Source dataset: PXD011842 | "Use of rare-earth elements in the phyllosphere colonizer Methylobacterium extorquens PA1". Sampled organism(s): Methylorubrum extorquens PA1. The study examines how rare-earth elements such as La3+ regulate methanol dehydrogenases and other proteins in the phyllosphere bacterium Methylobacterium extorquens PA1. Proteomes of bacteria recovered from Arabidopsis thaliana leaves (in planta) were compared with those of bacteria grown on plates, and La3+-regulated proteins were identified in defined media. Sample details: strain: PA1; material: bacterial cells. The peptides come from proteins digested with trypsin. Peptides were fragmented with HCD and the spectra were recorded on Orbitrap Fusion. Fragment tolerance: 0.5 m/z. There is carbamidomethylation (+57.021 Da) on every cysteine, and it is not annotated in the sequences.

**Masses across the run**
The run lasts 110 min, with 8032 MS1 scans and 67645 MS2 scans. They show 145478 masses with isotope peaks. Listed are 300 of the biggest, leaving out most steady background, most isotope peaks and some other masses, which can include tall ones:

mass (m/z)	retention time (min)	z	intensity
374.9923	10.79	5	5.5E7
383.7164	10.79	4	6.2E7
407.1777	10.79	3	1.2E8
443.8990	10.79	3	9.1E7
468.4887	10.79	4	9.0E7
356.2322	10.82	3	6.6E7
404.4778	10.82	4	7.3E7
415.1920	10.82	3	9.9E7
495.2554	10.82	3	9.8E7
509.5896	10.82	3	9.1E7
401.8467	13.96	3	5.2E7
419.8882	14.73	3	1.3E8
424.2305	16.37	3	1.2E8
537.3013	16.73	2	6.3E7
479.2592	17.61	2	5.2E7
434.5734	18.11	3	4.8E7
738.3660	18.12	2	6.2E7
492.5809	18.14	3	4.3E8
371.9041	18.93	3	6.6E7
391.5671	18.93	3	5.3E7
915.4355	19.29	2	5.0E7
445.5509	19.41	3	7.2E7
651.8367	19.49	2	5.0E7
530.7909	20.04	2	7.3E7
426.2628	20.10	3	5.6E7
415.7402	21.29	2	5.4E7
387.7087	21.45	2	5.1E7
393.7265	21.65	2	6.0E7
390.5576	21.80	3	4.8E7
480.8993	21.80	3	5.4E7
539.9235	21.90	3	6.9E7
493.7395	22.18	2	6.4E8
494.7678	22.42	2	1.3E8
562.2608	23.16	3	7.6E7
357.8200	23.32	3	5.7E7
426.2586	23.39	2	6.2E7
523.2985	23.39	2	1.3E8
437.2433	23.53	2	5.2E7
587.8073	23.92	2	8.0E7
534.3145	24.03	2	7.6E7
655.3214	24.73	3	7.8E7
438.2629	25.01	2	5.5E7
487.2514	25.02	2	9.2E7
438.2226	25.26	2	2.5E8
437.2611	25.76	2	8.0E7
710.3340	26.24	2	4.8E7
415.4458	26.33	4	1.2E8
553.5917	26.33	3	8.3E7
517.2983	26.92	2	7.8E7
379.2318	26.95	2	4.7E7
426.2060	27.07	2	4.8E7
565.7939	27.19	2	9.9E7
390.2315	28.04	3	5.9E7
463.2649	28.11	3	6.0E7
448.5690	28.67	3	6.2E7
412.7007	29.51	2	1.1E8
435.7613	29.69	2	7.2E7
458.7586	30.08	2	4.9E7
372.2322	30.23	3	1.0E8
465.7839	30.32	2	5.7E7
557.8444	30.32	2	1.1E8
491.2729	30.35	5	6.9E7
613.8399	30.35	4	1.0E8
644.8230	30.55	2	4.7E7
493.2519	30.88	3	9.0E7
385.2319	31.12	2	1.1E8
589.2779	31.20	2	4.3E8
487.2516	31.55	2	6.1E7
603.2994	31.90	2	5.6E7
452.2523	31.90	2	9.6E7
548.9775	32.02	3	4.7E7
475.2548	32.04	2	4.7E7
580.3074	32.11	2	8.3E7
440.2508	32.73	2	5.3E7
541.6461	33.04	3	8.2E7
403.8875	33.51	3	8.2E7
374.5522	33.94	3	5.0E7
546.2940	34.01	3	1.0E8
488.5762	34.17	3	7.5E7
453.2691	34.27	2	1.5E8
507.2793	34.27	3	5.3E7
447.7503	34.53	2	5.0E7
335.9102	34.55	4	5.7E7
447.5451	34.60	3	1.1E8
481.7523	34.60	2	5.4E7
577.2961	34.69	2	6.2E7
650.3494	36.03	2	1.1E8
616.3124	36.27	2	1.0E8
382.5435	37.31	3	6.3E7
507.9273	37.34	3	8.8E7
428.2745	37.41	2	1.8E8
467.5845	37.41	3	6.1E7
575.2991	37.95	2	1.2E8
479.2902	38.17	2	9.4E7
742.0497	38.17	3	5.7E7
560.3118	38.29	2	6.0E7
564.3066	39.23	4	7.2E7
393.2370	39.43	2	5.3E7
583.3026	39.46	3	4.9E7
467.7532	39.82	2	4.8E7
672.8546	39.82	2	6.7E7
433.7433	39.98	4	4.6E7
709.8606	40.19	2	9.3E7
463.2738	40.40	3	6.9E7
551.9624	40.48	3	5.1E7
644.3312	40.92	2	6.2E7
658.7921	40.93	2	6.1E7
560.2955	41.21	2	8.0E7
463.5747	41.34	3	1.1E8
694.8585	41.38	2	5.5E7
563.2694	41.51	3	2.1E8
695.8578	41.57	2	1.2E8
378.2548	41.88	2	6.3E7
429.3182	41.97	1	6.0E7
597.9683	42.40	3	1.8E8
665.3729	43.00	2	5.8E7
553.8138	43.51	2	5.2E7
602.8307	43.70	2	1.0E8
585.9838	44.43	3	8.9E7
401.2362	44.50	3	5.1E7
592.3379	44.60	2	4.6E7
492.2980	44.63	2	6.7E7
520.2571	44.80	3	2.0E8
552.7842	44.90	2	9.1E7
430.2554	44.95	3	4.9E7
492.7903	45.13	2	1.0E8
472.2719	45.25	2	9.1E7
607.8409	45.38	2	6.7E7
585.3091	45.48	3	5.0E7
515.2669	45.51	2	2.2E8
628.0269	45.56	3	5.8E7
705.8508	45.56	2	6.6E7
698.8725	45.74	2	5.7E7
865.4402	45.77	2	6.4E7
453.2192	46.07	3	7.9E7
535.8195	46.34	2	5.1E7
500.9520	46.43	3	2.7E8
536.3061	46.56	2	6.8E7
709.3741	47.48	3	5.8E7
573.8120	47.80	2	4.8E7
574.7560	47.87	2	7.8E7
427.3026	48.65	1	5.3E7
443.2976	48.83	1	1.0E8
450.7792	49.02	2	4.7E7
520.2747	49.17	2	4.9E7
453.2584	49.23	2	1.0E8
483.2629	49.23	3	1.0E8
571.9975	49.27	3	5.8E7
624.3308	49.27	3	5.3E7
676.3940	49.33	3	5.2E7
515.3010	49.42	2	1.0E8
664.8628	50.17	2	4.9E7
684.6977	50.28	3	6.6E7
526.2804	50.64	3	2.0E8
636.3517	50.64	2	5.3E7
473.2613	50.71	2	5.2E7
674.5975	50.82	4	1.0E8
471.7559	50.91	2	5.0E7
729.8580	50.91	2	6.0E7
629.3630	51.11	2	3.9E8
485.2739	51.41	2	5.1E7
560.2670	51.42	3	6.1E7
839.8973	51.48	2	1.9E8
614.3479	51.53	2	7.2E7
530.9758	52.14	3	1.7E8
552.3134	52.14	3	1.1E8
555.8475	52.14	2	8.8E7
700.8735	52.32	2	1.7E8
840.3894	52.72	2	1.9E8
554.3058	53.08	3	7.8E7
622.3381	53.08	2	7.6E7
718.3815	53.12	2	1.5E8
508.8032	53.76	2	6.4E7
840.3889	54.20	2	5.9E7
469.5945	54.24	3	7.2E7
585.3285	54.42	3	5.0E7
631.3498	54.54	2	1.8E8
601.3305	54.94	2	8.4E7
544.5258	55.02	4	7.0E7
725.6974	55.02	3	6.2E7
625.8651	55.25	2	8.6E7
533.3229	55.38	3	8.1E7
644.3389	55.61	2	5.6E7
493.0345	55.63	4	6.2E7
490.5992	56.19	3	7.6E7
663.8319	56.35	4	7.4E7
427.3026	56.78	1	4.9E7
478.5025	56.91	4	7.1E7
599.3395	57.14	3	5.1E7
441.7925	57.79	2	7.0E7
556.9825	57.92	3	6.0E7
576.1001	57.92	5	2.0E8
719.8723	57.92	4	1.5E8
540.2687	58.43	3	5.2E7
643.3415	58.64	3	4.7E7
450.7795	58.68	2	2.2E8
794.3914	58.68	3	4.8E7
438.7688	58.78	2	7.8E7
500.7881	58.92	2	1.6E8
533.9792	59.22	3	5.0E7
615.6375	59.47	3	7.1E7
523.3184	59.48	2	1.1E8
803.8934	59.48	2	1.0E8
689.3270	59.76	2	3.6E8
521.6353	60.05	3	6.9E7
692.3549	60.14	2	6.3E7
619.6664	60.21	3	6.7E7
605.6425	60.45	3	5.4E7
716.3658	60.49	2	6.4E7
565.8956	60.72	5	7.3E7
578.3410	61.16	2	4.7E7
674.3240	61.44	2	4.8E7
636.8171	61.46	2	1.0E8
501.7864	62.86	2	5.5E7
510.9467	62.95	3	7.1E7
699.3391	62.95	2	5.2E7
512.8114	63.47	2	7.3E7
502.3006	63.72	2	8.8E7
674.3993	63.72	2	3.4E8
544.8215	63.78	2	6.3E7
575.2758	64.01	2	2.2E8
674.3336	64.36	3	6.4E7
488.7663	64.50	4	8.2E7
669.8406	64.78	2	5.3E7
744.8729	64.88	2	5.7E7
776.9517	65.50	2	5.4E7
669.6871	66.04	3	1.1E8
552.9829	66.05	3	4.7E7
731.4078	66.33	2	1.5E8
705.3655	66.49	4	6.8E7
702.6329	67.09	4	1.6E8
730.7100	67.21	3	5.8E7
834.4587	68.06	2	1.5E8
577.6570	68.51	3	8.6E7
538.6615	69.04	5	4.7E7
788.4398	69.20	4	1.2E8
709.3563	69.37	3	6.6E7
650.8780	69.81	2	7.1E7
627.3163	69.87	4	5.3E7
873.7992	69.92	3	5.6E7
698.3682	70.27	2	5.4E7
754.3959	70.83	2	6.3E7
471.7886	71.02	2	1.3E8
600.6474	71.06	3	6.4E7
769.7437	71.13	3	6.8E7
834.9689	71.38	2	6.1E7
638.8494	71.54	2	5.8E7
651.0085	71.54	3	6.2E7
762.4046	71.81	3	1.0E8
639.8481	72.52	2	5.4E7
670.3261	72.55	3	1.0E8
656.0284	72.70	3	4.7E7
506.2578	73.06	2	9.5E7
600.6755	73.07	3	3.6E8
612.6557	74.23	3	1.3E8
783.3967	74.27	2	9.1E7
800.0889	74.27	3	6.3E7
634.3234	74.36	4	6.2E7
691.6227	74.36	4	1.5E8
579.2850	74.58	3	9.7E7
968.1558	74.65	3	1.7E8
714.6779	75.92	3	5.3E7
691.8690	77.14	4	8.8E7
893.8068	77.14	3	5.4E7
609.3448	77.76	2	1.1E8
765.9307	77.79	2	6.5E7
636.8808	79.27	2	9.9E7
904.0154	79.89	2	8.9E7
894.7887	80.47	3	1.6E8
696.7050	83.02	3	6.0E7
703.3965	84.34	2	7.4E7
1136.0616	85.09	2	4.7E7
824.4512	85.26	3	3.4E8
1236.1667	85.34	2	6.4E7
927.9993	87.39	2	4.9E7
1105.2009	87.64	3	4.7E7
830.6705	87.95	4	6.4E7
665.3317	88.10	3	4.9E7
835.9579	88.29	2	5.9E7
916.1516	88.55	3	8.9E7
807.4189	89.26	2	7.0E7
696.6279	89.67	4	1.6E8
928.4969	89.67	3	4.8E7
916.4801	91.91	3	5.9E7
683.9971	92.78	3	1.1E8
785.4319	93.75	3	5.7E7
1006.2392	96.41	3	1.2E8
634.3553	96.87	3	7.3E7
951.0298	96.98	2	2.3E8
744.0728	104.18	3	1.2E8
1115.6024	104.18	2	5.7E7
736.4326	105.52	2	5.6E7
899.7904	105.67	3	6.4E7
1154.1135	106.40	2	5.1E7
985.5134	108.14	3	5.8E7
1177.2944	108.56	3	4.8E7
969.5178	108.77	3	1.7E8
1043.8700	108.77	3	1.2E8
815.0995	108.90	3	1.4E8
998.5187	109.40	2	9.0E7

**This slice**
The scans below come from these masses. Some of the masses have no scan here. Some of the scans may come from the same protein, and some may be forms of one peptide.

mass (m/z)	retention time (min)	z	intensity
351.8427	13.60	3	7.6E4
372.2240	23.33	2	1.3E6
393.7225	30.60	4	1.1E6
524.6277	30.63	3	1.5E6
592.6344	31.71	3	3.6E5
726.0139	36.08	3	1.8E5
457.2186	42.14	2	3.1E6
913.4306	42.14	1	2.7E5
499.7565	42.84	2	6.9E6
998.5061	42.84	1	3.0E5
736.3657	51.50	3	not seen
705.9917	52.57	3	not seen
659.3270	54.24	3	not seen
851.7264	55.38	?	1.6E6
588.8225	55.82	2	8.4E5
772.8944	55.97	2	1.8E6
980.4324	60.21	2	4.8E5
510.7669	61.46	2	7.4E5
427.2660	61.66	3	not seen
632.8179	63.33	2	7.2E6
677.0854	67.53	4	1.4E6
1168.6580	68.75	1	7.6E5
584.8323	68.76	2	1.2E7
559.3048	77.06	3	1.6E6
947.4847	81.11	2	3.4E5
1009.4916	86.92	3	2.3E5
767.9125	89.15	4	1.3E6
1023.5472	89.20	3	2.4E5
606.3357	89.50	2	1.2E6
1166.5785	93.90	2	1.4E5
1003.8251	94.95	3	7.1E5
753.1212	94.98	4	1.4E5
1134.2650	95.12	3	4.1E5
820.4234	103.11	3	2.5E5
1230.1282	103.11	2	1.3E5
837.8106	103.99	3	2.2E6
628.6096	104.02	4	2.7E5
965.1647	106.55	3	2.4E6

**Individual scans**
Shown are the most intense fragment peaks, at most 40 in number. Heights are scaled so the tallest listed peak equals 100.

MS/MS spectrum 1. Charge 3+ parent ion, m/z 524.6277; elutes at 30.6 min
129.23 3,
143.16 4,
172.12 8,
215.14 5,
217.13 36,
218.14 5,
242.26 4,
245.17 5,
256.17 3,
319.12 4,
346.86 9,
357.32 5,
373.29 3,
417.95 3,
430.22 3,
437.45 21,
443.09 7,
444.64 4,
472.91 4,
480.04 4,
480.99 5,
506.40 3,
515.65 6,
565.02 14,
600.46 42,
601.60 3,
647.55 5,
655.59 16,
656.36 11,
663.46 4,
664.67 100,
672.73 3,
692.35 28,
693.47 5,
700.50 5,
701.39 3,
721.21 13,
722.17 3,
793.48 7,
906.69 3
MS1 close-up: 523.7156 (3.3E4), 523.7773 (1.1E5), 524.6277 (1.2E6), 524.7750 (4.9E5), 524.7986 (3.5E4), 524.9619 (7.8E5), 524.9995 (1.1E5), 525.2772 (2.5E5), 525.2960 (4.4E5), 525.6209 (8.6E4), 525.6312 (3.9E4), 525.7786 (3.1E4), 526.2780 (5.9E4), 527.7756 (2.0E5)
Explained peaks:
430.22 y4
472.91 y8++
565.02 y10++
600.46 y11++
664.67 y12++
721.21 y13++
245.17 b2
373.29 b3
217.13 a2
655.59 y12-H2O++ or b12-NH3++
First choice: MIQAALKDRDIAAR 99%
Source protein: Glutamyl-tRNA amidotransferase (BK022_14380, A0A1S1P4J9, Methylorubrum extorquens)

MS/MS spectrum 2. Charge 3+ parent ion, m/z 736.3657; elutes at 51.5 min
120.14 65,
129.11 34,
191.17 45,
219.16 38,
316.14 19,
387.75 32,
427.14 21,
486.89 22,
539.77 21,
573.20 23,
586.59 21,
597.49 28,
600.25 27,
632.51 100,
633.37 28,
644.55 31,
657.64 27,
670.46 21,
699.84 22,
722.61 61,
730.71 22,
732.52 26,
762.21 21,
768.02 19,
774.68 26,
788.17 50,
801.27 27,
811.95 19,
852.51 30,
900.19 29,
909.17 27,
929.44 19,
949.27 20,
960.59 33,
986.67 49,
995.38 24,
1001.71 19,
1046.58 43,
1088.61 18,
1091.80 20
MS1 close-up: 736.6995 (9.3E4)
Explained peaks:
573.20 y5
644.55 y6
1088.61 y10
788.17 y14++
852.51 y15++
909.17 y16++
995.38 y18++
219.16 b2
129.11 y1-H2O
900.19 y16-H2O++
191.17 a2
730.71 precursor-H2O+++
120.14 imm(F)
First choice: FAATLEKVCVDTVEAGHMTK 90%
Source protein: Isocitrate dehydrogenase [NADP] (icd, A0A1S1P833, Methylorubrum extorquens)

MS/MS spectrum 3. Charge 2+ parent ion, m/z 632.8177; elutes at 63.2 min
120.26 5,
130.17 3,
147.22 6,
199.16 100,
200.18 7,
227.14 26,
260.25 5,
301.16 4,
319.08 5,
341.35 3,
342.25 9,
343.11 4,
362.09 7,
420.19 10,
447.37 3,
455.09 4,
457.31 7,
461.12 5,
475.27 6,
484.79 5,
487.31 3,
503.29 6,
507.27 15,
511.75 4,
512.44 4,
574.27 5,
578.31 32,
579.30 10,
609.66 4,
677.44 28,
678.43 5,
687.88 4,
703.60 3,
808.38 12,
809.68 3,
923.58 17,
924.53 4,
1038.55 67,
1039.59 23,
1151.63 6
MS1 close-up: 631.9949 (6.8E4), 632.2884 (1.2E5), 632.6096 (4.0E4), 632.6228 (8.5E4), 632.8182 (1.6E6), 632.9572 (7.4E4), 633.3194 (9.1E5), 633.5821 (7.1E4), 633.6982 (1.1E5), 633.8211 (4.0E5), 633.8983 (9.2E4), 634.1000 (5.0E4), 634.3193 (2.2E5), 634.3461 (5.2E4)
Explained peaks:
147.22 y1
260.25 y2
420.19 y3
507.27 y4
578.31 y5
677.44 y6
808.38 y7
923.58 y8
1038.55 y9
1151.63 y10
227.14 b2
342.25 b3
457.31 b4
130.17 y1-NH3
199.16 a2
579.30 y5 13C
678.43 y6 13C
924.53 y8 13C
1039.59 y9 13C
First choice: LIDDMVASCLK 99%
Source protein: Isocitrate dehydrogenase [NADP] (icd, A0A1S1P833, Methylorubrum extorquens)

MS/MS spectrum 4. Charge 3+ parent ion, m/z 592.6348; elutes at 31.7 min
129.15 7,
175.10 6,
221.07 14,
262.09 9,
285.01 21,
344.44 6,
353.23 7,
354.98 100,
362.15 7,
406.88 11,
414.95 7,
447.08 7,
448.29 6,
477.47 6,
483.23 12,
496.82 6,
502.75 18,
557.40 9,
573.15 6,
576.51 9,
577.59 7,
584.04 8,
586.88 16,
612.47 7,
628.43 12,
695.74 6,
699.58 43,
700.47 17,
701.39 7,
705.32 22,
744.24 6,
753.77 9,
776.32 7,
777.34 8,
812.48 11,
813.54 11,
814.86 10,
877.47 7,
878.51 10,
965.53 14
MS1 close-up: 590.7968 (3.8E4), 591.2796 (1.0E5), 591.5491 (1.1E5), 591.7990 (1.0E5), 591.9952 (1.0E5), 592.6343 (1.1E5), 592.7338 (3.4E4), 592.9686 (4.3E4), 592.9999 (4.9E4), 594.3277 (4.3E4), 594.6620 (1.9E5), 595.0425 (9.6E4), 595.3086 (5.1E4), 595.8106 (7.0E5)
Explained peaks:
175.10 y1
262.09 y2
576.51 y5
705.32 y6
353.23 y6++
776.32 y7
877.47 y8
557.40 b5
628.43 b6
699.58 b7
812.48 b8
406.88 b8++
586.88 precursor-H2O+++
700.47 b7 13C
First choice: TRAEVAALSTAEQGESR 99%
Source protein: Chemotaxis protein CheZ (TK0001_5322, A0A2N9AX83, Methylorubrum extorquens)

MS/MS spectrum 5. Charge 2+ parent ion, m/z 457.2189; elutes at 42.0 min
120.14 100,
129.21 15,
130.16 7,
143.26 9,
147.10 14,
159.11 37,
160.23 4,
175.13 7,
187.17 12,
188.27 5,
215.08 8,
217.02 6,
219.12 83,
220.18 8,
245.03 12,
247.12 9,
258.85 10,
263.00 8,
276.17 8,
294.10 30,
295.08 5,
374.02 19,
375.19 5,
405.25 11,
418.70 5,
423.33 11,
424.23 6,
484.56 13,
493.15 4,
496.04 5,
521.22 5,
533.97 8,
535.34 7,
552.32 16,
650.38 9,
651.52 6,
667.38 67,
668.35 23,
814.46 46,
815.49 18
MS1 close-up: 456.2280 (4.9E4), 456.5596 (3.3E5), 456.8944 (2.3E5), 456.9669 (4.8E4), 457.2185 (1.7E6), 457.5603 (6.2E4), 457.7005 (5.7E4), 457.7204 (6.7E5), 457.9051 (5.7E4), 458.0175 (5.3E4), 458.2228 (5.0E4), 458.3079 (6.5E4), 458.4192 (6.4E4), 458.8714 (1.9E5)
Explained peaks:
147.10 y1
294.10 y2
423.33 y3
552.32 y4
667.38 y5
814.46 y6
247.12 b2
129.21 y1-H2O
276.17 y2-H2O
405.25 y3-H2O
535.34 y4-NH3
650.38 y5-NH3
219.12 a2
120.14 imm(F)
668.35 y5 13C
815.49 y6 13C
First choice: VFDEEFK 99%
Source protein: Isocitrate dehydrogenase [NADP] (icd, A0A1S1P833, Methylorubrum extorquens)

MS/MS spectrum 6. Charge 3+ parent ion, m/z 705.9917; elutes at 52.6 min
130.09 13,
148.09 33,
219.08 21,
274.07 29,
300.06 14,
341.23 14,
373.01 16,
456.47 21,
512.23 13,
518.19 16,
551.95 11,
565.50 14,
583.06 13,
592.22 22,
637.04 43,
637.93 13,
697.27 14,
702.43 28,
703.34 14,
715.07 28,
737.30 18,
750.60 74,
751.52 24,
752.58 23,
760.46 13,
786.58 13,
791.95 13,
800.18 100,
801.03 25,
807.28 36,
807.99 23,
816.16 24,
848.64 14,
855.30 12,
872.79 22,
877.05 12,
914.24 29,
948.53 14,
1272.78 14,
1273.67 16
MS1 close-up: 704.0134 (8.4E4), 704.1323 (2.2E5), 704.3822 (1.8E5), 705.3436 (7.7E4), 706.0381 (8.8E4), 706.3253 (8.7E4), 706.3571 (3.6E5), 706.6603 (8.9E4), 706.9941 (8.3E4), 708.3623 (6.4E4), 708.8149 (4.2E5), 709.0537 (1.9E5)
Explained peaks:
148.09 y1
219.08 y2
518.19 y5
948.53 b8
592.22 b10++
715.07 b12++
750.60 b13++
800.18 b14++
848.64 b15++
914.24 b16++
130.09 y1-H2O
First choice: RIDQYSANPHMDAVPMAAE 99%
Source protein: NADH-quinone oxidoreductase subunit F (nuoF, A0AAX3WMA2, Methylorubrum extorquens)

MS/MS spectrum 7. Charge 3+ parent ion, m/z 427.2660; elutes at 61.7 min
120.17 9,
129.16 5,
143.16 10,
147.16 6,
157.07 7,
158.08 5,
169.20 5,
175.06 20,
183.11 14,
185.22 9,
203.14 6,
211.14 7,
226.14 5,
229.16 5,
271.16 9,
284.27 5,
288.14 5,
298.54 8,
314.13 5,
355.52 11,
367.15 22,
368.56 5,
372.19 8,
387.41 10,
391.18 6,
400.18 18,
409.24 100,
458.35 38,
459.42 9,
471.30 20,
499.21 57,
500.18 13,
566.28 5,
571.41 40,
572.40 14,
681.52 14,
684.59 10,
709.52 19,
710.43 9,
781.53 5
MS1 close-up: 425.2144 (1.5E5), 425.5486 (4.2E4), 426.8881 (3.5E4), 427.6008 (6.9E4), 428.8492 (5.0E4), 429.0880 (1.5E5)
Explained peaks:
175.06 y1
288.14 y2
387.41 y3
458.35 y4
571.41 y5
684.59 y6
781.53 y7
391.18 y7++
400.18 b4
499.21 b5
298.54 b6++
709.52 b7
355.52 b7++
157.07 y1-H2O
271.16 y2-NH3
129.16 a1
372.19 a4
471.30 a5
459.42 y4 13C
500.18 b5 13C
572.40 y5 13C
710.43 b7 13C
First choice: RDGAVPLIAVLR 99%
Source protein: Cobyric acid synthase (cobQ, A0AAX3WIW2, Methylorubrum extorquens)

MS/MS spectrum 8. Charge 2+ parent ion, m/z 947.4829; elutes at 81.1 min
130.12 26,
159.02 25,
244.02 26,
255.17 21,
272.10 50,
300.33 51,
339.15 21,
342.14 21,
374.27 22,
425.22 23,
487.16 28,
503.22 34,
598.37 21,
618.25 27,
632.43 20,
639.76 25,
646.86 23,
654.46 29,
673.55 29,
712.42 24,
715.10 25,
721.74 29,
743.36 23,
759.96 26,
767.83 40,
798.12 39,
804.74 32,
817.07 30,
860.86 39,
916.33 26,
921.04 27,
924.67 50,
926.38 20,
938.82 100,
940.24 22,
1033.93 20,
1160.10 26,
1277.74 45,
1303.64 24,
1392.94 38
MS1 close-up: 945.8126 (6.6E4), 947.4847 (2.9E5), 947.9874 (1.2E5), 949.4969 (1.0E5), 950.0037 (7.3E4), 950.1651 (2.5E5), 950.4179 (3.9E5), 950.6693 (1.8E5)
Explained peaks:
374.27 y3
503.22 y4
618.25 y5
1277.74 y11
639.76 y11++
1392.94 y12
798.12 y14++
300.33 b2
130.12 y1-NH3
916.33 b8-H2O
272.10 a2
938.82 precursor-H2O++
First choice: WLTTN[+0.9840]GFLDKVDENLK 75%
Source protein: Isocitrate dehydrogenase [NADP] (icd, A0A1S1P833, Methylorubrum extorquens), if the peptide is right

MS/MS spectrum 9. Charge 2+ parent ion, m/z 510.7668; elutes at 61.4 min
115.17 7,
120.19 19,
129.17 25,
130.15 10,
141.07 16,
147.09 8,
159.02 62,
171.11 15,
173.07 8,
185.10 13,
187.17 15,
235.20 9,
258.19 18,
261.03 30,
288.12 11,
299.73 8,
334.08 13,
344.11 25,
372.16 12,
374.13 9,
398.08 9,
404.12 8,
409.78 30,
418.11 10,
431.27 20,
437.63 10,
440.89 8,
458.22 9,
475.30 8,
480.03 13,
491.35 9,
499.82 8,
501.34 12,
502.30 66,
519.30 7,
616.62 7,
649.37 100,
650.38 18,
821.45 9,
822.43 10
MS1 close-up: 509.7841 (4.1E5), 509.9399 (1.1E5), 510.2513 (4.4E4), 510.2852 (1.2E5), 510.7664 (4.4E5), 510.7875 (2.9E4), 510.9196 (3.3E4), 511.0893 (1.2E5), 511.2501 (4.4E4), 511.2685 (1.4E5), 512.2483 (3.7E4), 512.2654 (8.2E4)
Explained peaks:
147.09 y1
261.03 y3
374.13 y4
431.27 y5
502.30 y6
649.37 y7
115.17 b2
372.16 b4
519.30 b5
129.17 y1-H2O
187.17 y2-NH3
344.11 a4
120.19 imm(F)
159.02 imm(W)
650.38 y7 13C
First choice: GGAWFAGLGGK 99%
Source protein: NADH-quinone oxidoreductase subunit F (nuoF, A0AAX3WMA2, Methylorubrum extorquens)

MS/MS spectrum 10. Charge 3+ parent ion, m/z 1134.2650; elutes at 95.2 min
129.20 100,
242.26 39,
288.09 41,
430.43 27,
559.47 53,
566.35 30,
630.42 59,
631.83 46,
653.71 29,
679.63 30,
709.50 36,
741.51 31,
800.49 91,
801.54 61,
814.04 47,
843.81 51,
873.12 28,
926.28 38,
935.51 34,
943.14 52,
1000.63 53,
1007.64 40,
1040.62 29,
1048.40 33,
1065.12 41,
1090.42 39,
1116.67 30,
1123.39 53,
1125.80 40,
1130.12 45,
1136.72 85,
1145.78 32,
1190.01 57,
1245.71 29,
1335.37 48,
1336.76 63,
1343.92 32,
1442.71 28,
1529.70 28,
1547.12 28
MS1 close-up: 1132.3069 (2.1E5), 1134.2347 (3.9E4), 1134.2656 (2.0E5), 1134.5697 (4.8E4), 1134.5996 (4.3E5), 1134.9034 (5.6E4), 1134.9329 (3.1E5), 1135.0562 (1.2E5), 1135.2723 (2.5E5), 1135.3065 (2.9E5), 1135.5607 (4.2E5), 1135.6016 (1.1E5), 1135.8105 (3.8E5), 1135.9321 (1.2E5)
Explained peaks:
288.09 y2
559.47 y5
630.42 y6
800.49 y8
1000.63 y10
242.26 b2
873.12 b16++
1136.72 b21++
1336.76 b25++
566.35 b5-NH3
1529.70 b14-NH3
801.54 y8 13C
First choice: LKPPFPANMGLYGCPTTVNNVESIAVAGTILR 90%
Source protein: NADH-quinone oxidoreductase subunit F (nuoF, A0AAX3WMA2, Methylorubrum extorquens)

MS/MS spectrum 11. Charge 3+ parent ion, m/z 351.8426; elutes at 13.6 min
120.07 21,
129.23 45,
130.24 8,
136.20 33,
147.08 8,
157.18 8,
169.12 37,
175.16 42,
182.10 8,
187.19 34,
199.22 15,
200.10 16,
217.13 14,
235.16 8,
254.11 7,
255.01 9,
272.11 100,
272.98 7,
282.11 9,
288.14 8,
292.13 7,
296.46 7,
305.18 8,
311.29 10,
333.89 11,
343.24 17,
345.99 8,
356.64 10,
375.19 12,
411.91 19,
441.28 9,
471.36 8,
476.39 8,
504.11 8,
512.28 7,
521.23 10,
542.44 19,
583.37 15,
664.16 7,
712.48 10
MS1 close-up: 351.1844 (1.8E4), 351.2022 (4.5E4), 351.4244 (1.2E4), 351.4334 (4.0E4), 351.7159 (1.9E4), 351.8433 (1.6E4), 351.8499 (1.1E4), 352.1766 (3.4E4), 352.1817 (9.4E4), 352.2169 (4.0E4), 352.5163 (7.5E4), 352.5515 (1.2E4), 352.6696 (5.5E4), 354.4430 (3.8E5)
Explained peaks:
175.16 y1
441.28 y3
512.28 y4
583.37 y5
292.13 y5++
712.48 y6
356.64 y6++
471.36 b4
542.44 b5
272.11 b5++
157.18 y1-H2O
217.13 a2
345.99 precursor-H2O+++
First choice: LMPEAAHER 99%
Source protein: O-antigen ligase-related domain-containing protein (TK0001_3573, A0A2N9AS33, Methylorubrum extorquens)

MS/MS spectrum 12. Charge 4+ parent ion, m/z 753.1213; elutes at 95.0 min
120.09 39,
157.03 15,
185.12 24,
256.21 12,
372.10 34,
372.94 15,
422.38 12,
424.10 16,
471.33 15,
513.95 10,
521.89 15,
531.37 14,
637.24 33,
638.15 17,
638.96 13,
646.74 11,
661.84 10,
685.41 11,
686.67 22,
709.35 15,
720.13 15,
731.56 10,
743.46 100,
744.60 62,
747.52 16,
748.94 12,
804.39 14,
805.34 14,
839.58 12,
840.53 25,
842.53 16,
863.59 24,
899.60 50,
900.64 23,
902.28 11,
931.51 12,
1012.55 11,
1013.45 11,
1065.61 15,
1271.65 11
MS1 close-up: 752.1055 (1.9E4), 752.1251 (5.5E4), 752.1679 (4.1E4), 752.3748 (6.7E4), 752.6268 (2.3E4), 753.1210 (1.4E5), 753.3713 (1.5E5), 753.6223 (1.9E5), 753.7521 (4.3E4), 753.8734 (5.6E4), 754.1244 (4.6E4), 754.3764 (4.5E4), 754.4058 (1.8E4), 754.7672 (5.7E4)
Explained peaks:
531.37 y4
743.46 y6
372.10 y6++
842.53 y7
899.60 y8
1012.55 y9
185.12 b2
256.21 b3
1271.65 b11
804.39 b15++
1065.61 y10-H2O
748.94 precursor-H2O++++
120.09 imm(F)
744.60 y6 13C
900.64 y8 13C
First choice: LAAMEAMWHTEPAPAAFTAIGVPDLENR 90%
Source protein: Cytochrome d terminal oxidase, subunit I (cydA, A0A2N9AVD9, Methylorubrum extorquens)

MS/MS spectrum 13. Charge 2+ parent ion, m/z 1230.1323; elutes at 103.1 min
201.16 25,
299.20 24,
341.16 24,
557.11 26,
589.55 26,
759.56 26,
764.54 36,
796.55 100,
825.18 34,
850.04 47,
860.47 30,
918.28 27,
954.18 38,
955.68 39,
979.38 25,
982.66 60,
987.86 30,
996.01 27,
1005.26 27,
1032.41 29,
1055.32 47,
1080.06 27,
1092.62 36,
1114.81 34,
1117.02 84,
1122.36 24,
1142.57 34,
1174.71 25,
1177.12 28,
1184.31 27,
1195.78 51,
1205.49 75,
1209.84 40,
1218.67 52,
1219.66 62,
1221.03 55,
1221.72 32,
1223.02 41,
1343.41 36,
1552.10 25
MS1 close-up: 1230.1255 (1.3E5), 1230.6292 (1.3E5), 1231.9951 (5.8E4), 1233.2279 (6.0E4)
Explained peaks:
796.55 y7
982.66 y8
1195.78 y11
1552.10 y15
1032.41 y19++
1174.71 y22++
979.38 b9
1092.62 b10
1221.03 precursor-H2O++
First choice: [-17.0265]-QVEGHTICALGDAAAWPIQGLIR 90%
Source protein: NADH-quinone oxidoreductase subunit F (nuoF, A0AAX3WMA2, Methylorubrum extorquens)

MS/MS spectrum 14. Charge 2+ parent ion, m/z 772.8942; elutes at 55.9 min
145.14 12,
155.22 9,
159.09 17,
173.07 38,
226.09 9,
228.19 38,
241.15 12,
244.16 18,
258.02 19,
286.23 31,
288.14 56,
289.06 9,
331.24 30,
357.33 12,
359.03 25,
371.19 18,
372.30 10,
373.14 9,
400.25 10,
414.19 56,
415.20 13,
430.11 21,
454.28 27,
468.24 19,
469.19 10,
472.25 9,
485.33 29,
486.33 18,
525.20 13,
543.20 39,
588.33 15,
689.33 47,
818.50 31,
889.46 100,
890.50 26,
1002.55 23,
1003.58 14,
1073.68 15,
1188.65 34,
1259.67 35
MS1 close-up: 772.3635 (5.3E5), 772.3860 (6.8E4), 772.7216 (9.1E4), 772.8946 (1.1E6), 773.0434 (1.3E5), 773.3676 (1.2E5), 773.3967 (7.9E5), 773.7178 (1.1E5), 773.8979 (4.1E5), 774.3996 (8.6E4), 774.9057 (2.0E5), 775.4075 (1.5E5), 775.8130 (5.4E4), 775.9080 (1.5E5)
Explained peaks:
244.16 y2
331.24 y3
588.33 y6
689.33 y7
818.50 y8
889.46 y9
1002.55 y10
1073.68 y11
1188.65 y12
1259.67 y13
173.07 b2
286.23 b3
357.33 b4
472.25 b5
543.20 b6
226.09 y2-H2O
155.22 b2-H2O
454.28 b5-H2O
525.20 b6-H2O
145.14 a2
890.50 y9 13C
1003.58 y10 13C
First choice: TAIADAIAETGAESPK 99%
Source protein: Glutamyl-tRNA amidotransferase (BK022_14380, A0A1S1P4J9, Methylorubrum extorquens)

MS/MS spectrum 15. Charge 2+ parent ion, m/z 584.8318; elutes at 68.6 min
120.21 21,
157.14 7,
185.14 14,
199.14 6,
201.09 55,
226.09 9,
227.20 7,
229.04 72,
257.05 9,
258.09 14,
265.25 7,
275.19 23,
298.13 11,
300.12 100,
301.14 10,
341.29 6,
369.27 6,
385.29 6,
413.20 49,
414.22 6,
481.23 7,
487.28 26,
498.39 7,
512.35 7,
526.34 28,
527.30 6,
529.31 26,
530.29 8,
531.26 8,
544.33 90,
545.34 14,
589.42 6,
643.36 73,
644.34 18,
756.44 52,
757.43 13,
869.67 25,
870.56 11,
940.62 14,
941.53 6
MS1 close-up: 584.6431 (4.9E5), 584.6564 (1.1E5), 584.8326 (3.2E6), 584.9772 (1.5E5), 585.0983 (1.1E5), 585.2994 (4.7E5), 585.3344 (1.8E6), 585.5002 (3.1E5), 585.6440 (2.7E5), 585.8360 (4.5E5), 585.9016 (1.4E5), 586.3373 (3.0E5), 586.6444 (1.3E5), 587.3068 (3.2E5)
Explained peaks:
275.19 y2
487.28 y4
544.33 y5
643.36 y6
756.44 y7
869.67 y8
940.62 y9
229.04 b2
300.12 b3
413.20 b4
526.34 b5
258.09 y2-NH3
201.09 a2
385.29 a4
498.39 a5
414.22 b4 13C
545.34 y5 13C
644.34 y6 13C
757.43 y7 13C
870.56 y8 13C
941.53 y9 13C
First choice: DLALLVGPDQK 99%
Source protein: Isocitrate dehydrogenase [NADP] (icd, A0A1S1P833, Methylorubrum extorquens)

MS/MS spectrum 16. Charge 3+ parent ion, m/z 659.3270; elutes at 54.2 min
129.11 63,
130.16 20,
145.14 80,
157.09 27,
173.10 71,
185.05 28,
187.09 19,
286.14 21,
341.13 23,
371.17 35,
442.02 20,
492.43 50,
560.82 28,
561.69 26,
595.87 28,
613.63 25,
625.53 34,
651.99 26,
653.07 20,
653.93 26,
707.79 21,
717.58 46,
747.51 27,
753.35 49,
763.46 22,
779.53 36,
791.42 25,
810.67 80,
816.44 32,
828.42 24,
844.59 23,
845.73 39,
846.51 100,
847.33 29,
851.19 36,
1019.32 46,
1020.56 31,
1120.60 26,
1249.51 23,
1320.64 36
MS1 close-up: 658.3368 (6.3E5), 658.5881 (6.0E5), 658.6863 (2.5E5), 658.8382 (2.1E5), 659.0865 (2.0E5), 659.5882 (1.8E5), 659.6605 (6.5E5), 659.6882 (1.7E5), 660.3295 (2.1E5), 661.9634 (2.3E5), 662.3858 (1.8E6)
Relative to scan 14, the neutral mass is about 431.19 Da heavier. Shared peaks include scan 14's b2 and b3. Shifted by that mass: that scan's y6 to 1019.32 (y10 here), y7 to 1120.60 (y11 here), y8 to 1249.51 (y12 here), y9 to 1320.64 (y13 here).
Explained peaks:
1019.32 y10
1120.60 y11
560.82 y11++
1249.51 y12
625.53 y12++
1320.64 y13
717.58 y14++
753.35 y15++
810.67 y16++
845.73 y17++
173.10 b2
286.14 b3
129.11 y1-H2O
187.09 y2-NH3
145.14 a2
828.42 a9
First choice: TAIADAIAETGAESPKDMGK 99%
Source protein: Glutamyl-tRNA amidotransferase (BK022_14380, A0A1S1P4J9, Methylorubrum extorquens)

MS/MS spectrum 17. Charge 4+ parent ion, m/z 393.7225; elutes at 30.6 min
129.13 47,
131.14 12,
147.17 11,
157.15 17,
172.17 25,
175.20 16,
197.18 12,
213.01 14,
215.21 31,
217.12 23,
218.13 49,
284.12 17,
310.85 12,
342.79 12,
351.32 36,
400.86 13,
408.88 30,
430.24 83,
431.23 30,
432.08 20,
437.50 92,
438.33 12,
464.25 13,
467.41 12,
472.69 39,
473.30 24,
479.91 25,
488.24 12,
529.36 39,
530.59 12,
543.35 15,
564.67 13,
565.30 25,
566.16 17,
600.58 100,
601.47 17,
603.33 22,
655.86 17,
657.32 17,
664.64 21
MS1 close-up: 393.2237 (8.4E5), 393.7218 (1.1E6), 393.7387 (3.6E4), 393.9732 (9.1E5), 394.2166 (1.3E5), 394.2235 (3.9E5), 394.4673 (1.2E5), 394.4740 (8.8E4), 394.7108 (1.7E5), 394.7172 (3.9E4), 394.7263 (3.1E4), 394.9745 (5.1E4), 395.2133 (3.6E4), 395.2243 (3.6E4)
Same neutral mass as scan 1, at another charge and at about the same time. Recurring here: scan 1's y4, y8++, y10++, y11++ and y12++.
Explained peaks:
175.20 y1
430.24 y4
351.32 y6++
408.88 y7++
472.69 y8++
529.36 y9++
565.30 y10++
600.58 y11++
664.64 y12++
157.15 y1-H2O
217.12 a2
431.23 y4 13C
First choice: MIQAALKDRDIAAR 99%
Source protein: Glutamyl-tRNA amidotransferase (BK022_14380, A0A1S1P4J9, Methylorubrum extorquens)

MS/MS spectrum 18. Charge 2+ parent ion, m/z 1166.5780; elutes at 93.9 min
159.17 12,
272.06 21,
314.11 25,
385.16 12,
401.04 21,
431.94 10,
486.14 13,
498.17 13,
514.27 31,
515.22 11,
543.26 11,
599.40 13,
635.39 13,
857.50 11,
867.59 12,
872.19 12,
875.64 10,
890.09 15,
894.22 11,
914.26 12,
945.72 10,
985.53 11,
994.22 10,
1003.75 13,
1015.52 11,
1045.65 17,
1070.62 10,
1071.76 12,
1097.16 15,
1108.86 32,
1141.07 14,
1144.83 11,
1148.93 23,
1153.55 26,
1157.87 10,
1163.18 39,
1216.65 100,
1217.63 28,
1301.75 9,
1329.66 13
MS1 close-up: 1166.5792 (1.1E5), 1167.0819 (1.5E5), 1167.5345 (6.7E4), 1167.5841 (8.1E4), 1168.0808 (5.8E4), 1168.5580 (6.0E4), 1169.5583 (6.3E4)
Explained peaks:
635.39 y5
1216.65 y10
1329.66 y11
272.06 b3
401.04 b4
514.27 b5
1003.75 b9
985.53 b9-H2O
486.14 a5
599.40 a6
1157.87 precursor-H2O++
515.22 b5 13C
1217.63 y10 13C
First choice: AEAEIIQTFLPQQLDEAEMR 90%
Source protein: Glutamyl-tRNA amidotransferase (BK022_14380, A0A1S1P4J9, Methylorubrum extorquens)

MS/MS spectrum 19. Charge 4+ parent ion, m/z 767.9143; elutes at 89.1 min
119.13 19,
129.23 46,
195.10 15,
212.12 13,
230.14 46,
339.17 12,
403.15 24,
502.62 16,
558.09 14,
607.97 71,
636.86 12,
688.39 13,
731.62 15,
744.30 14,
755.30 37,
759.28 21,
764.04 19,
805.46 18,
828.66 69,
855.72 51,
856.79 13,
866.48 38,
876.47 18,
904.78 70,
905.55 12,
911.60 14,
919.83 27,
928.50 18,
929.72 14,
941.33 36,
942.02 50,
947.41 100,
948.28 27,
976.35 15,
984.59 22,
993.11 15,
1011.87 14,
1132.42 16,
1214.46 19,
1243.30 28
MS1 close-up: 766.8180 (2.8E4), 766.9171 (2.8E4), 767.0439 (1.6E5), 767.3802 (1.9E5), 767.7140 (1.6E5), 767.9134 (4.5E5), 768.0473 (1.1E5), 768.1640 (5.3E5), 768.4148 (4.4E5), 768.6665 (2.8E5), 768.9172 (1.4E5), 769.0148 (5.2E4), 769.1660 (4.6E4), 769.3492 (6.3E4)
Explained peaks:
403.15 y3
805.46 y7
876.47 y8
607.97 y11++
855.72 y16++
919.83 y17++
731.62 y20+++
1132.42 y21++
755.30 y21+++
828.66 y23+++
866.48 y24+++
904.78 y25+++
947.41 y26+++
230.14 b2
212.12 b2-H2O
976.35 y18++ or b18++
First choice: TQQDLGYAQLLKPLIGDPLKATDADIDR 90%
Source protein: Cytochrome d terminal oxidase, subunit I (cydA, A0A2N9AVD9, Methylorubrum extorquens)

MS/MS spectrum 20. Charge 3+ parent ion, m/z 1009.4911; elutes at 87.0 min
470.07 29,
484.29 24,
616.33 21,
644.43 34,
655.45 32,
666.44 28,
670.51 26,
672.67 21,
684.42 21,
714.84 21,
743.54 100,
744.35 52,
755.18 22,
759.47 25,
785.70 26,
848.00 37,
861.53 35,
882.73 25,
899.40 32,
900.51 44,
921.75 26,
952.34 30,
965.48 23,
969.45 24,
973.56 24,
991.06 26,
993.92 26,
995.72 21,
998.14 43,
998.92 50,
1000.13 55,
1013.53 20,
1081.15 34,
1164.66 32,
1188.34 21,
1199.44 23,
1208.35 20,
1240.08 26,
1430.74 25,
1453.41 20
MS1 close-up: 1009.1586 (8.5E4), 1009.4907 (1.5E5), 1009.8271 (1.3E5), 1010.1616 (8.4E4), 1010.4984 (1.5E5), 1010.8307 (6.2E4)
Explained peaks: no ion series assigned
First choice: not identified

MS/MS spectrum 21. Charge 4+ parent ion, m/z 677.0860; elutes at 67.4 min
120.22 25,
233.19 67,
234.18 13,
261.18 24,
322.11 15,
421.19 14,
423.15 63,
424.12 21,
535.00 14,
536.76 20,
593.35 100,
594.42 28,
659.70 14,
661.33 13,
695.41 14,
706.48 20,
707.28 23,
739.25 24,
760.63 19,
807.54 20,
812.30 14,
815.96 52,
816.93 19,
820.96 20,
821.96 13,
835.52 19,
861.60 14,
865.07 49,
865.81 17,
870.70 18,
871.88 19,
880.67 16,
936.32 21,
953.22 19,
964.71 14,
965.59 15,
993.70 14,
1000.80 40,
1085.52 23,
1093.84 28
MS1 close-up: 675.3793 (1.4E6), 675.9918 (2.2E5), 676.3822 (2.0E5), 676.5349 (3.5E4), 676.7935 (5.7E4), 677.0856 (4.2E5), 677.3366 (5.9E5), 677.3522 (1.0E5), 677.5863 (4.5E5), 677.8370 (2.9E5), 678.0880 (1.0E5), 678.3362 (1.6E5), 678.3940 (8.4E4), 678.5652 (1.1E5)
Explained peaks:
322.11 y2
423.15 y3
593.35 y5
706.48 y6
835.52 y7
953.22 y16++
1093.84 y19++
815.96 y21+++
865.07 y22+++
261.18 b2
421.19 b3
871.88 b15++
936.32 b16++
1000.80 b17++
1085.52 b19++
233.19 a2
120.22 imm(F)
424.12 y3 13C
594.42 y5 13C
First choice: LFCVSGHVNKPCNVEEELGITFR 99%
Source protein: NADH-quinone oxidoreductase subunit F (nuoF, A0AAX3WMA2, Methylorubrum extorquens)

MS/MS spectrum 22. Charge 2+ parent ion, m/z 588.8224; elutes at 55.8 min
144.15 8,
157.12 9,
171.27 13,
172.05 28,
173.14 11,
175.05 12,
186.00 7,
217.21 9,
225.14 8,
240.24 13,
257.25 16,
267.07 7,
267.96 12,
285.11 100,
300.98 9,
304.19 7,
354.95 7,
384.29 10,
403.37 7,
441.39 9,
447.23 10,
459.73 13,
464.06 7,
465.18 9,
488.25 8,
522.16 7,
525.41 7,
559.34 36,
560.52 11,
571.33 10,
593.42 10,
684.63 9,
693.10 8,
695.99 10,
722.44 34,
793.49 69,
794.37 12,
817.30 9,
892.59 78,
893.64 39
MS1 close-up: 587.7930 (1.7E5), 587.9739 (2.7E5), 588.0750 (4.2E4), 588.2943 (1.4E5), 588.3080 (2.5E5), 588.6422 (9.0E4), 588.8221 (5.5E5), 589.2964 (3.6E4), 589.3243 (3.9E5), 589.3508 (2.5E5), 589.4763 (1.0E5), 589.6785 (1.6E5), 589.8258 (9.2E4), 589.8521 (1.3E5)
Explained peaks:
175.05 y1
304.19 y2
488.25 y4
559.34 y5
722.44 y6
793.49 y7
892.59 y8
172.05 b2
285.11 b3
384.29 b4
157.12 y1-H2O
267.07 b3-H2O
144.15 a2
257.25 a3
560.52 y5 13C
794.37 y7 13C
893.64 y8 13C
First choice: NGLVAYAALER 99%
Source protein: Cytochrome d terminal oxidase, subunit I (cydA, A0A2N9AVD9, Methylorubrum extorquens)

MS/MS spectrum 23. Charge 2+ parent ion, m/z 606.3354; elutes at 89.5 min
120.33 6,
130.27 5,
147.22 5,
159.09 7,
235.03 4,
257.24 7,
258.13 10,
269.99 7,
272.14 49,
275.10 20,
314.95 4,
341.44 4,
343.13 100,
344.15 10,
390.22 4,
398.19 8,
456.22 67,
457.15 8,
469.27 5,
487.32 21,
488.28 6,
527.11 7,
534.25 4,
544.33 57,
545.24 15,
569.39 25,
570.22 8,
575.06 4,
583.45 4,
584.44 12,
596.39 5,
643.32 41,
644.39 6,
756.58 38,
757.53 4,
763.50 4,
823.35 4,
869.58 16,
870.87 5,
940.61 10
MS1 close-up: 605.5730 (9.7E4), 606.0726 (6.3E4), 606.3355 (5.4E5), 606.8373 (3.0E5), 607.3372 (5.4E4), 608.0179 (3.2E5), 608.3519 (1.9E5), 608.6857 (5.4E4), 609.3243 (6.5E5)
Against scan 15, the neutral mass is about 43.01 Da heavier. The peaks in common include that scan's y2, y4, y5, y6, y7, y8 and y9. Moved by the same mass: that scan's b2 to 272.14, b3 to 343.13, b4 to 456.22, b5 to 569.39.
Explained peaks:
147.22 y1
275.10 y2
390.22 y3
487.32 y4
544.33 y5
643.32 y6
756.58 y7
869.58 y8
940.61 y9
159.09 b1
272.14 b2
343.13 b3
456.22 b4
569.39 b5
257.24 y2-H2O
258.13 y2-NH3
469.27 y4-H2O
457.15 b4 13C
488.28 y4 13C
545.24 y5 13C
570.22 b5 13C
644.39 y6 13C
757.53 y7 13C
First choice: [+43.0058]-DLALLVGPDQK 90%
Source protein: Isocitrate dehydrogenase [NADP] (icd, A0A1S1P833, Methylorubrum extorquens)

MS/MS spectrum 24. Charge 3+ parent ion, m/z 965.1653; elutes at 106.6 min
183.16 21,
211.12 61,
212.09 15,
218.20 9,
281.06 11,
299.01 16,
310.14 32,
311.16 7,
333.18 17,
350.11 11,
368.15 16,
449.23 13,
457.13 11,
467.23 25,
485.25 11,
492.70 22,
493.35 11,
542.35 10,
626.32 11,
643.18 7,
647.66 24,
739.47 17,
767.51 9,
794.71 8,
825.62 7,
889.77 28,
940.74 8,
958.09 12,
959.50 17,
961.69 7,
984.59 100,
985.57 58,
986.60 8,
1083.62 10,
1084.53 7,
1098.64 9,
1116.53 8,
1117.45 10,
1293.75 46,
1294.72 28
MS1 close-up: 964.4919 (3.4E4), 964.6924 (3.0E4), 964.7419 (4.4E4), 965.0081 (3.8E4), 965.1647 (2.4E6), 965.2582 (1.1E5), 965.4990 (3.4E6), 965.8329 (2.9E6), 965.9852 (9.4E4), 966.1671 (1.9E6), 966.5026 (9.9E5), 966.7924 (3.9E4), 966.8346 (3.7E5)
Explained peaks:
218.20 y2
333.18 y3
984.59 y9
492.70 y9++
1083.62 y10
1293.75 y12
647.66 y12++
889.77 y18++
643.18 b6
1116.53 b10
626.32 b6-NH3
739.47 b7-NH3
1098.64 b10-H2O
542.35 y5-NH3 or y10++
1117.45 y22-H2O++ or y22-NH3++
959.50 precursor-H2O+++
985.57 y9 13C
1084.53 y10 13C
1294.72 y12 13C
First choice: GGWDNLLCSIPGGSSVPLVPAEQIIDAK 90%
Source protein: NADH-quinone oxidoreductase subunit F (nuoF, A0AAX3WMA2, Methylorubrum extorquens)

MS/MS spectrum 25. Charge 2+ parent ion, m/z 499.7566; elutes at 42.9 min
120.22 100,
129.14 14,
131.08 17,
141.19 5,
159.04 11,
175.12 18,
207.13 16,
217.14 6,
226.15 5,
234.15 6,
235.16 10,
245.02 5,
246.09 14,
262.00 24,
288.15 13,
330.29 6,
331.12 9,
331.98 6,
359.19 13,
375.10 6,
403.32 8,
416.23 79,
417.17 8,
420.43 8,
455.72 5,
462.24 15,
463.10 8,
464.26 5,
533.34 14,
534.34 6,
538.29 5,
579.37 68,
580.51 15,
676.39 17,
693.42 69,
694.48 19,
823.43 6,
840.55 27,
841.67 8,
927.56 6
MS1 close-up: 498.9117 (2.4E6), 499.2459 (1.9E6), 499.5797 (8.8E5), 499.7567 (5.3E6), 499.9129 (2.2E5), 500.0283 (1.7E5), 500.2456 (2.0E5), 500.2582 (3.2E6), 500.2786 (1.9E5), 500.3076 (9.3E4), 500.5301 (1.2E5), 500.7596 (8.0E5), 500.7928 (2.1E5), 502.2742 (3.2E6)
Explained peaks:
175.12 y1
246.09 y2
359.19 y3
416.23 y4
579.37 y5
693.42 y6
840.55 y7
927.56 y8
159.04 b2
676.39 y6-NH3
823.43 y7-NH3
141.19 b2-H2O
288.15 b3-H2O
131.08 a2
120.22 imm(F)
417.17 y4 13C
580.51 y5 13C
694.48 y6 13C
841.67 y7 13C
First choice: ASFNYGLAR 99%
Source protein: Isocitrate dehydrogenase [NADP] (icd, A0A1S1P833, Methylorubrum extorquens)

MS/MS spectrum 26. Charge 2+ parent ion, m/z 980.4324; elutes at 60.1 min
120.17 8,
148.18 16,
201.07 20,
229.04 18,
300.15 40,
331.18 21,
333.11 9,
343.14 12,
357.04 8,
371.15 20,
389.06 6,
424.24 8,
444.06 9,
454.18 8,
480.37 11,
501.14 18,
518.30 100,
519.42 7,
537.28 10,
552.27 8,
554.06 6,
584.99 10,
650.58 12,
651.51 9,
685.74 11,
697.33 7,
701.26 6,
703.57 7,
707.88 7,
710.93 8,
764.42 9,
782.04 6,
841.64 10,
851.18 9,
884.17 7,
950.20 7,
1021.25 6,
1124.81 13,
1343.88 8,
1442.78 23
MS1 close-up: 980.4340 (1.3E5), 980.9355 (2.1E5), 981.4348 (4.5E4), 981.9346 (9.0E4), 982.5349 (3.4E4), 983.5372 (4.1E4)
Explained peaks:
148.18 y1
518.30 y5
584.99 y11++
229.04 b2
357.04 b3
1442.78 b13
764.42 a7
201.07 a2 or y2-H2O
519.42 y5 13C
First choice: IDQYSANPHMDAVPMAAE 90%
Source protein: NADH-quinone oxidoreductase subunit F (nuoF, A0AAX3WMA2, Methylorubrum extorquens)

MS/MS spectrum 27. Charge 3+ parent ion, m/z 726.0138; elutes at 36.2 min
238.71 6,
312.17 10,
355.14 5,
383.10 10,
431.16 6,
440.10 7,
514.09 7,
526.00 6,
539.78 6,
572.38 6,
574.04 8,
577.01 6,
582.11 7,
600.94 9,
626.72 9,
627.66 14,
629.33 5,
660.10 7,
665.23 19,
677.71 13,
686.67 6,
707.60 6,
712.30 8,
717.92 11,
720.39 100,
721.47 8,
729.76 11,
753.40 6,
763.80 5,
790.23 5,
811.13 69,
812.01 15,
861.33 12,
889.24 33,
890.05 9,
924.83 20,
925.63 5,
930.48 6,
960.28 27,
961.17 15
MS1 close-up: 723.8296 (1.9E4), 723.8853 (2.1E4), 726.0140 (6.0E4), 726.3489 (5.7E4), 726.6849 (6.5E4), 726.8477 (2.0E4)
Explained peaks:
930.48 y8
572.38 y10++
600.94 y11++
665.23 y12++
729.76 y13++
811.13 y14++
889.24 y16++
924.83 y17++
960.28 y18++
312.17 b3-NH3
383.10 b4-NH3
440.10 b5-NH3
720.39 precursor-H2O+++
First choice: QEAAGVYEQGGRPELAESER 90%
Source protein: Glutamyl-tRNA amidotransferase (BK022_14380, A0A1S1P4J9, Methylorubrum extorquens)

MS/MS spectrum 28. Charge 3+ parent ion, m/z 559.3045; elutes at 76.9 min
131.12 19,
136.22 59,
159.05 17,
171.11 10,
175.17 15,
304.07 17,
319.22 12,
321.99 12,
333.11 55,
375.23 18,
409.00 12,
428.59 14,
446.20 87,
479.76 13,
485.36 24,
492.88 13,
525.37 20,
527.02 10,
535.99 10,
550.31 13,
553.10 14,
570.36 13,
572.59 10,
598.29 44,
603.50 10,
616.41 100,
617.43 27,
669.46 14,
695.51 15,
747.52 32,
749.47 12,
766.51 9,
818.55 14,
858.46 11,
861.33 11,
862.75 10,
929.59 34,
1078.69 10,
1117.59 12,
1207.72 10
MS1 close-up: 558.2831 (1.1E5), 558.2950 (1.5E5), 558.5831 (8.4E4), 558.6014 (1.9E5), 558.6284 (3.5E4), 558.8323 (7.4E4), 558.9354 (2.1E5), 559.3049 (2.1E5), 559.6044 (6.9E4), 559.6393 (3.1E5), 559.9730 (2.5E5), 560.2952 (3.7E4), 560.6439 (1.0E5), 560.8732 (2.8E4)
Explained peaks:
175.17 y1
333.11 y3
446.20 y4
616.41 y6
747.52 y7
818.55 y8
1078.69 y10
485.36 b4
598.29 b5
695.51 b6
858.46 b7
929.59 b8
1117.59 b10
550.31 b10-H2O++
570.36 a5
136.22 imm(Y)
617.43 y6 13C
First choice: YALHIPYAMGLIGTR 99%
Source protein: Cytochrome d terminal oxidase, subunit I (cydA, A0A2N9AVD9, Methylorubrum extorquens)

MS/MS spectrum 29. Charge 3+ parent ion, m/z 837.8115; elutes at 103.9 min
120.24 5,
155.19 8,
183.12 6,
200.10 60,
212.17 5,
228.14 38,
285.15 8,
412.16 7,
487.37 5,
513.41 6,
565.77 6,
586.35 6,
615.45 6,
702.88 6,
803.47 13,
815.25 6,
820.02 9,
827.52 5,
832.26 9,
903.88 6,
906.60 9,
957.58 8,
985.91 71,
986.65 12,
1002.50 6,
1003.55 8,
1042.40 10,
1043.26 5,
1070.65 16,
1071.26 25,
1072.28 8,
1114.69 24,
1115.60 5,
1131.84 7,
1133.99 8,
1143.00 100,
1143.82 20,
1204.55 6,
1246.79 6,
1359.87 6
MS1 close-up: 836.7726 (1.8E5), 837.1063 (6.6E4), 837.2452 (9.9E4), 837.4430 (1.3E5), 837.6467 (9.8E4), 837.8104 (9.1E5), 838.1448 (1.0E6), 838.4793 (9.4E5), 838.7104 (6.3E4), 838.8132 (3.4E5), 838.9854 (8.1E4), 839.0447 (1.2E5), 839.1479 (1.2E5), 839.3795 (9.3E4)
Explained peaks:
487.37 y5
586.35 y6
1002.50 y10
565.77 y11++
906.60 y18++
985.91 y20++
1042.40 y21++
1070.65 y22++
1143.00 y24++
228.14 b2
285.15 b3
200.10 a2
1133.99 b24++ or y24-H2O++
First choice: NLGSGLGTAAVIVLDKSTDIVGAIAR 90%
Source protein: NADH-quinone oxidoreductase subunit F (nuoF, A0AAX3WMA2, Methylorubrum extorquens)

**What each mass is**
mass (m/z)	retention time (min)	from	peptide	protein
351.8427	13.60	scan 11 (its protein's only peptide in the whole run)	LMPEAAHER	O-antigen ligase-related domain-containing protein (A0A2N9AS33) (rests on one peptide)
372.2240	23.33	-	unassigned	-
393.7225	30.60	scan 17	MIQAALKDRDIAAR	Glutamyl-tRNA amidotransferase (A0A1S1P4J9)
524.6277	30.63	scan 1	MIQAALKDRDIAAR	Glutamyl-tRNA amidotransferase (A0A1S1P4J9)
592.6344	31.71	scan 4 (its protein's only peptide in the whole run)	TRAEVAALSTAEQGESR	Chemotaxis protein CheZ (A0A2N9AX83) (rests on one peptide)
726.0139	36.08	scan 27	QEAAGVYEQGGRPELAESER	Glutamyl-tRNA amidotransferase (A0A1S1P4J9)
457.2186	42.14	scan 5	VFDEEFK	icd
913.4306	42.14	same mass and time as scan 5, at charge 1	VFDEEFK	icd
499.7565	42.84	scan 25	ASFNYGLAR	icd
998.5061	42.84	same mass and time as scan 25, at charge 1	ASFNYGLAR	icd
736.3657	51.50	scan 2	FAATLEKVCVDTVEAGHMTK	icd
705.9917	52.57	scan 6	RIDQYSANPHMDAVPMAAE	nuoF
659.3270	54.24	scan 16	TAIADAIAETGAESPKDMGK	Glutamyl-tRNA amidotransferase (A0A1S1P4J9)
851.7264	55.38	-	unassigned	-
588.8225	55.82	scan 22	NGLVAYAALER	cydA
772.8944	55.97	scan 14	TAIADAIAETGAESPK	Glutamyl-tRNA amidotransferase (A0A1S1P4J9)
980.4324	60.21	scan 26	IDQYSANPHMDAVPMAAE	nuoF
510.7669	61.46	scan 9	GGAWFAGLGGK	nuoF
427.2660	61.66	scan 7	RDGAVPLIAVLR	cobQ
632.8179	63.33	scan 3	LIDDMVASCLK	icd
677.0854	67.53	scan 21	LFCVSGHVNKPCNVEEELGITFR	nuoF
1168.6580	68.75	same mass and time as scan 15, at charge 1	DLALLVGPDQK	icd
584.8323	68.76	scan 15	DLALLVGPDQK	icd
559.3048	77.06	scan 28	YALHIPYAMGLIGTR	cydA
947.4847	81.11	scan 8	WLTTN[+0.9840]GFLDKVDENLK (uncertain)	icd, if the peptide is right
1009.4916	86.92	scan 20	unassigned	-
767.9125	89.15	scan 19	TQQDLGYAQLLKPLIGDPLKATDADIDR	cydA
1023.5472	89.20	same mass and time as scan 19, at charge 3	TQQDLGYAQLLKPLIGDPLKATDADIDR	cydA
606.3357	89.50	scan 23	[+43.0058]-DLALLVGPDQK	icd
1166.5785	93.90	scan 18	AEAEIIQTFLPQQLDEAEMR	Glutamyl-tRNA amidotransferase (A0A1S1P4J9)
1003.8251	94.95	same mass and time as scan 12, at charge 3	LAAMEAMWHTEPAPAAFTAIGVPDLENR	cydA
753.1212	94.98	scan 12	LAAMEAMWHTEPAPAAFTAIGVPDLENR	cydA
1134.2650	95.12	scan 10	LKPPFPANMGLYGCPTTVNNVESIAVAGTILR	nuoF
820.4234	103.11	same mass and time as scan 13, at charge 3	[-17.0265]-QVEGHTICALGDAAAWPIQGLIR	nuoF
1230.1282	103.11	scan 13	[-17.0265]-QVEGHTICALGDAAAWPIQGLIR	nuoF
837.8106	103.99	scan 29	NLGSGLGTAAVIVLDKSTDIVGAIAR	nuoF
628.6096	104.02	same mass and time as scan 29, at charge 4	NLGSGLGTAAVIVLDKSTDIVGAIAR	nuoF
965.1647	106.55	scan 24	GGWDNLLCSIPGGSSVPLVPAEQIIDAK	nuoF

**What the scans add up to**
- Scans 1, 14, 16, 17, 18 and 27: 5 peptides of Glutamyl-tRNA amidotransferase (BK022_14380, A0A1S1P4J9, Methylorubrum extorquens). These scans cover residues 27-40 and 64-123 of its 152 residues.
- Scans 2, 3, 5, 15, 23 and 25: 5 peptides of Isocitrate dehydrogenase [NADP] (icd, A0A1S1P833, Methylorubrum extorquens). These scans cover residues 193-201, 228-234, 248-258 and 353-383 of its 404 residues. Scan 8 may belong here too.
- Scans 6, 9, 10, 13, 21, 24, 26 and 29: 8 peptides of NADH-quinone oxidoreductase subunit F (nuoF, A0AAX3WMA2, Methylorubrum extorquens). These scans cover residues 191-222, 224-234, 241-263, 275-302, 310-335, 384-406 and 415-433 of its 433 residues.
- Scans 12, 19, 22 and 28: 4 peptides of Cytochrome d terminal oxidase, subunit I (cydA, A0A2N9AVD9, Methylorubrum extorquens). These scans cover residues 255-282, 286-300, 322-332 and 349-376 of its 529 residues.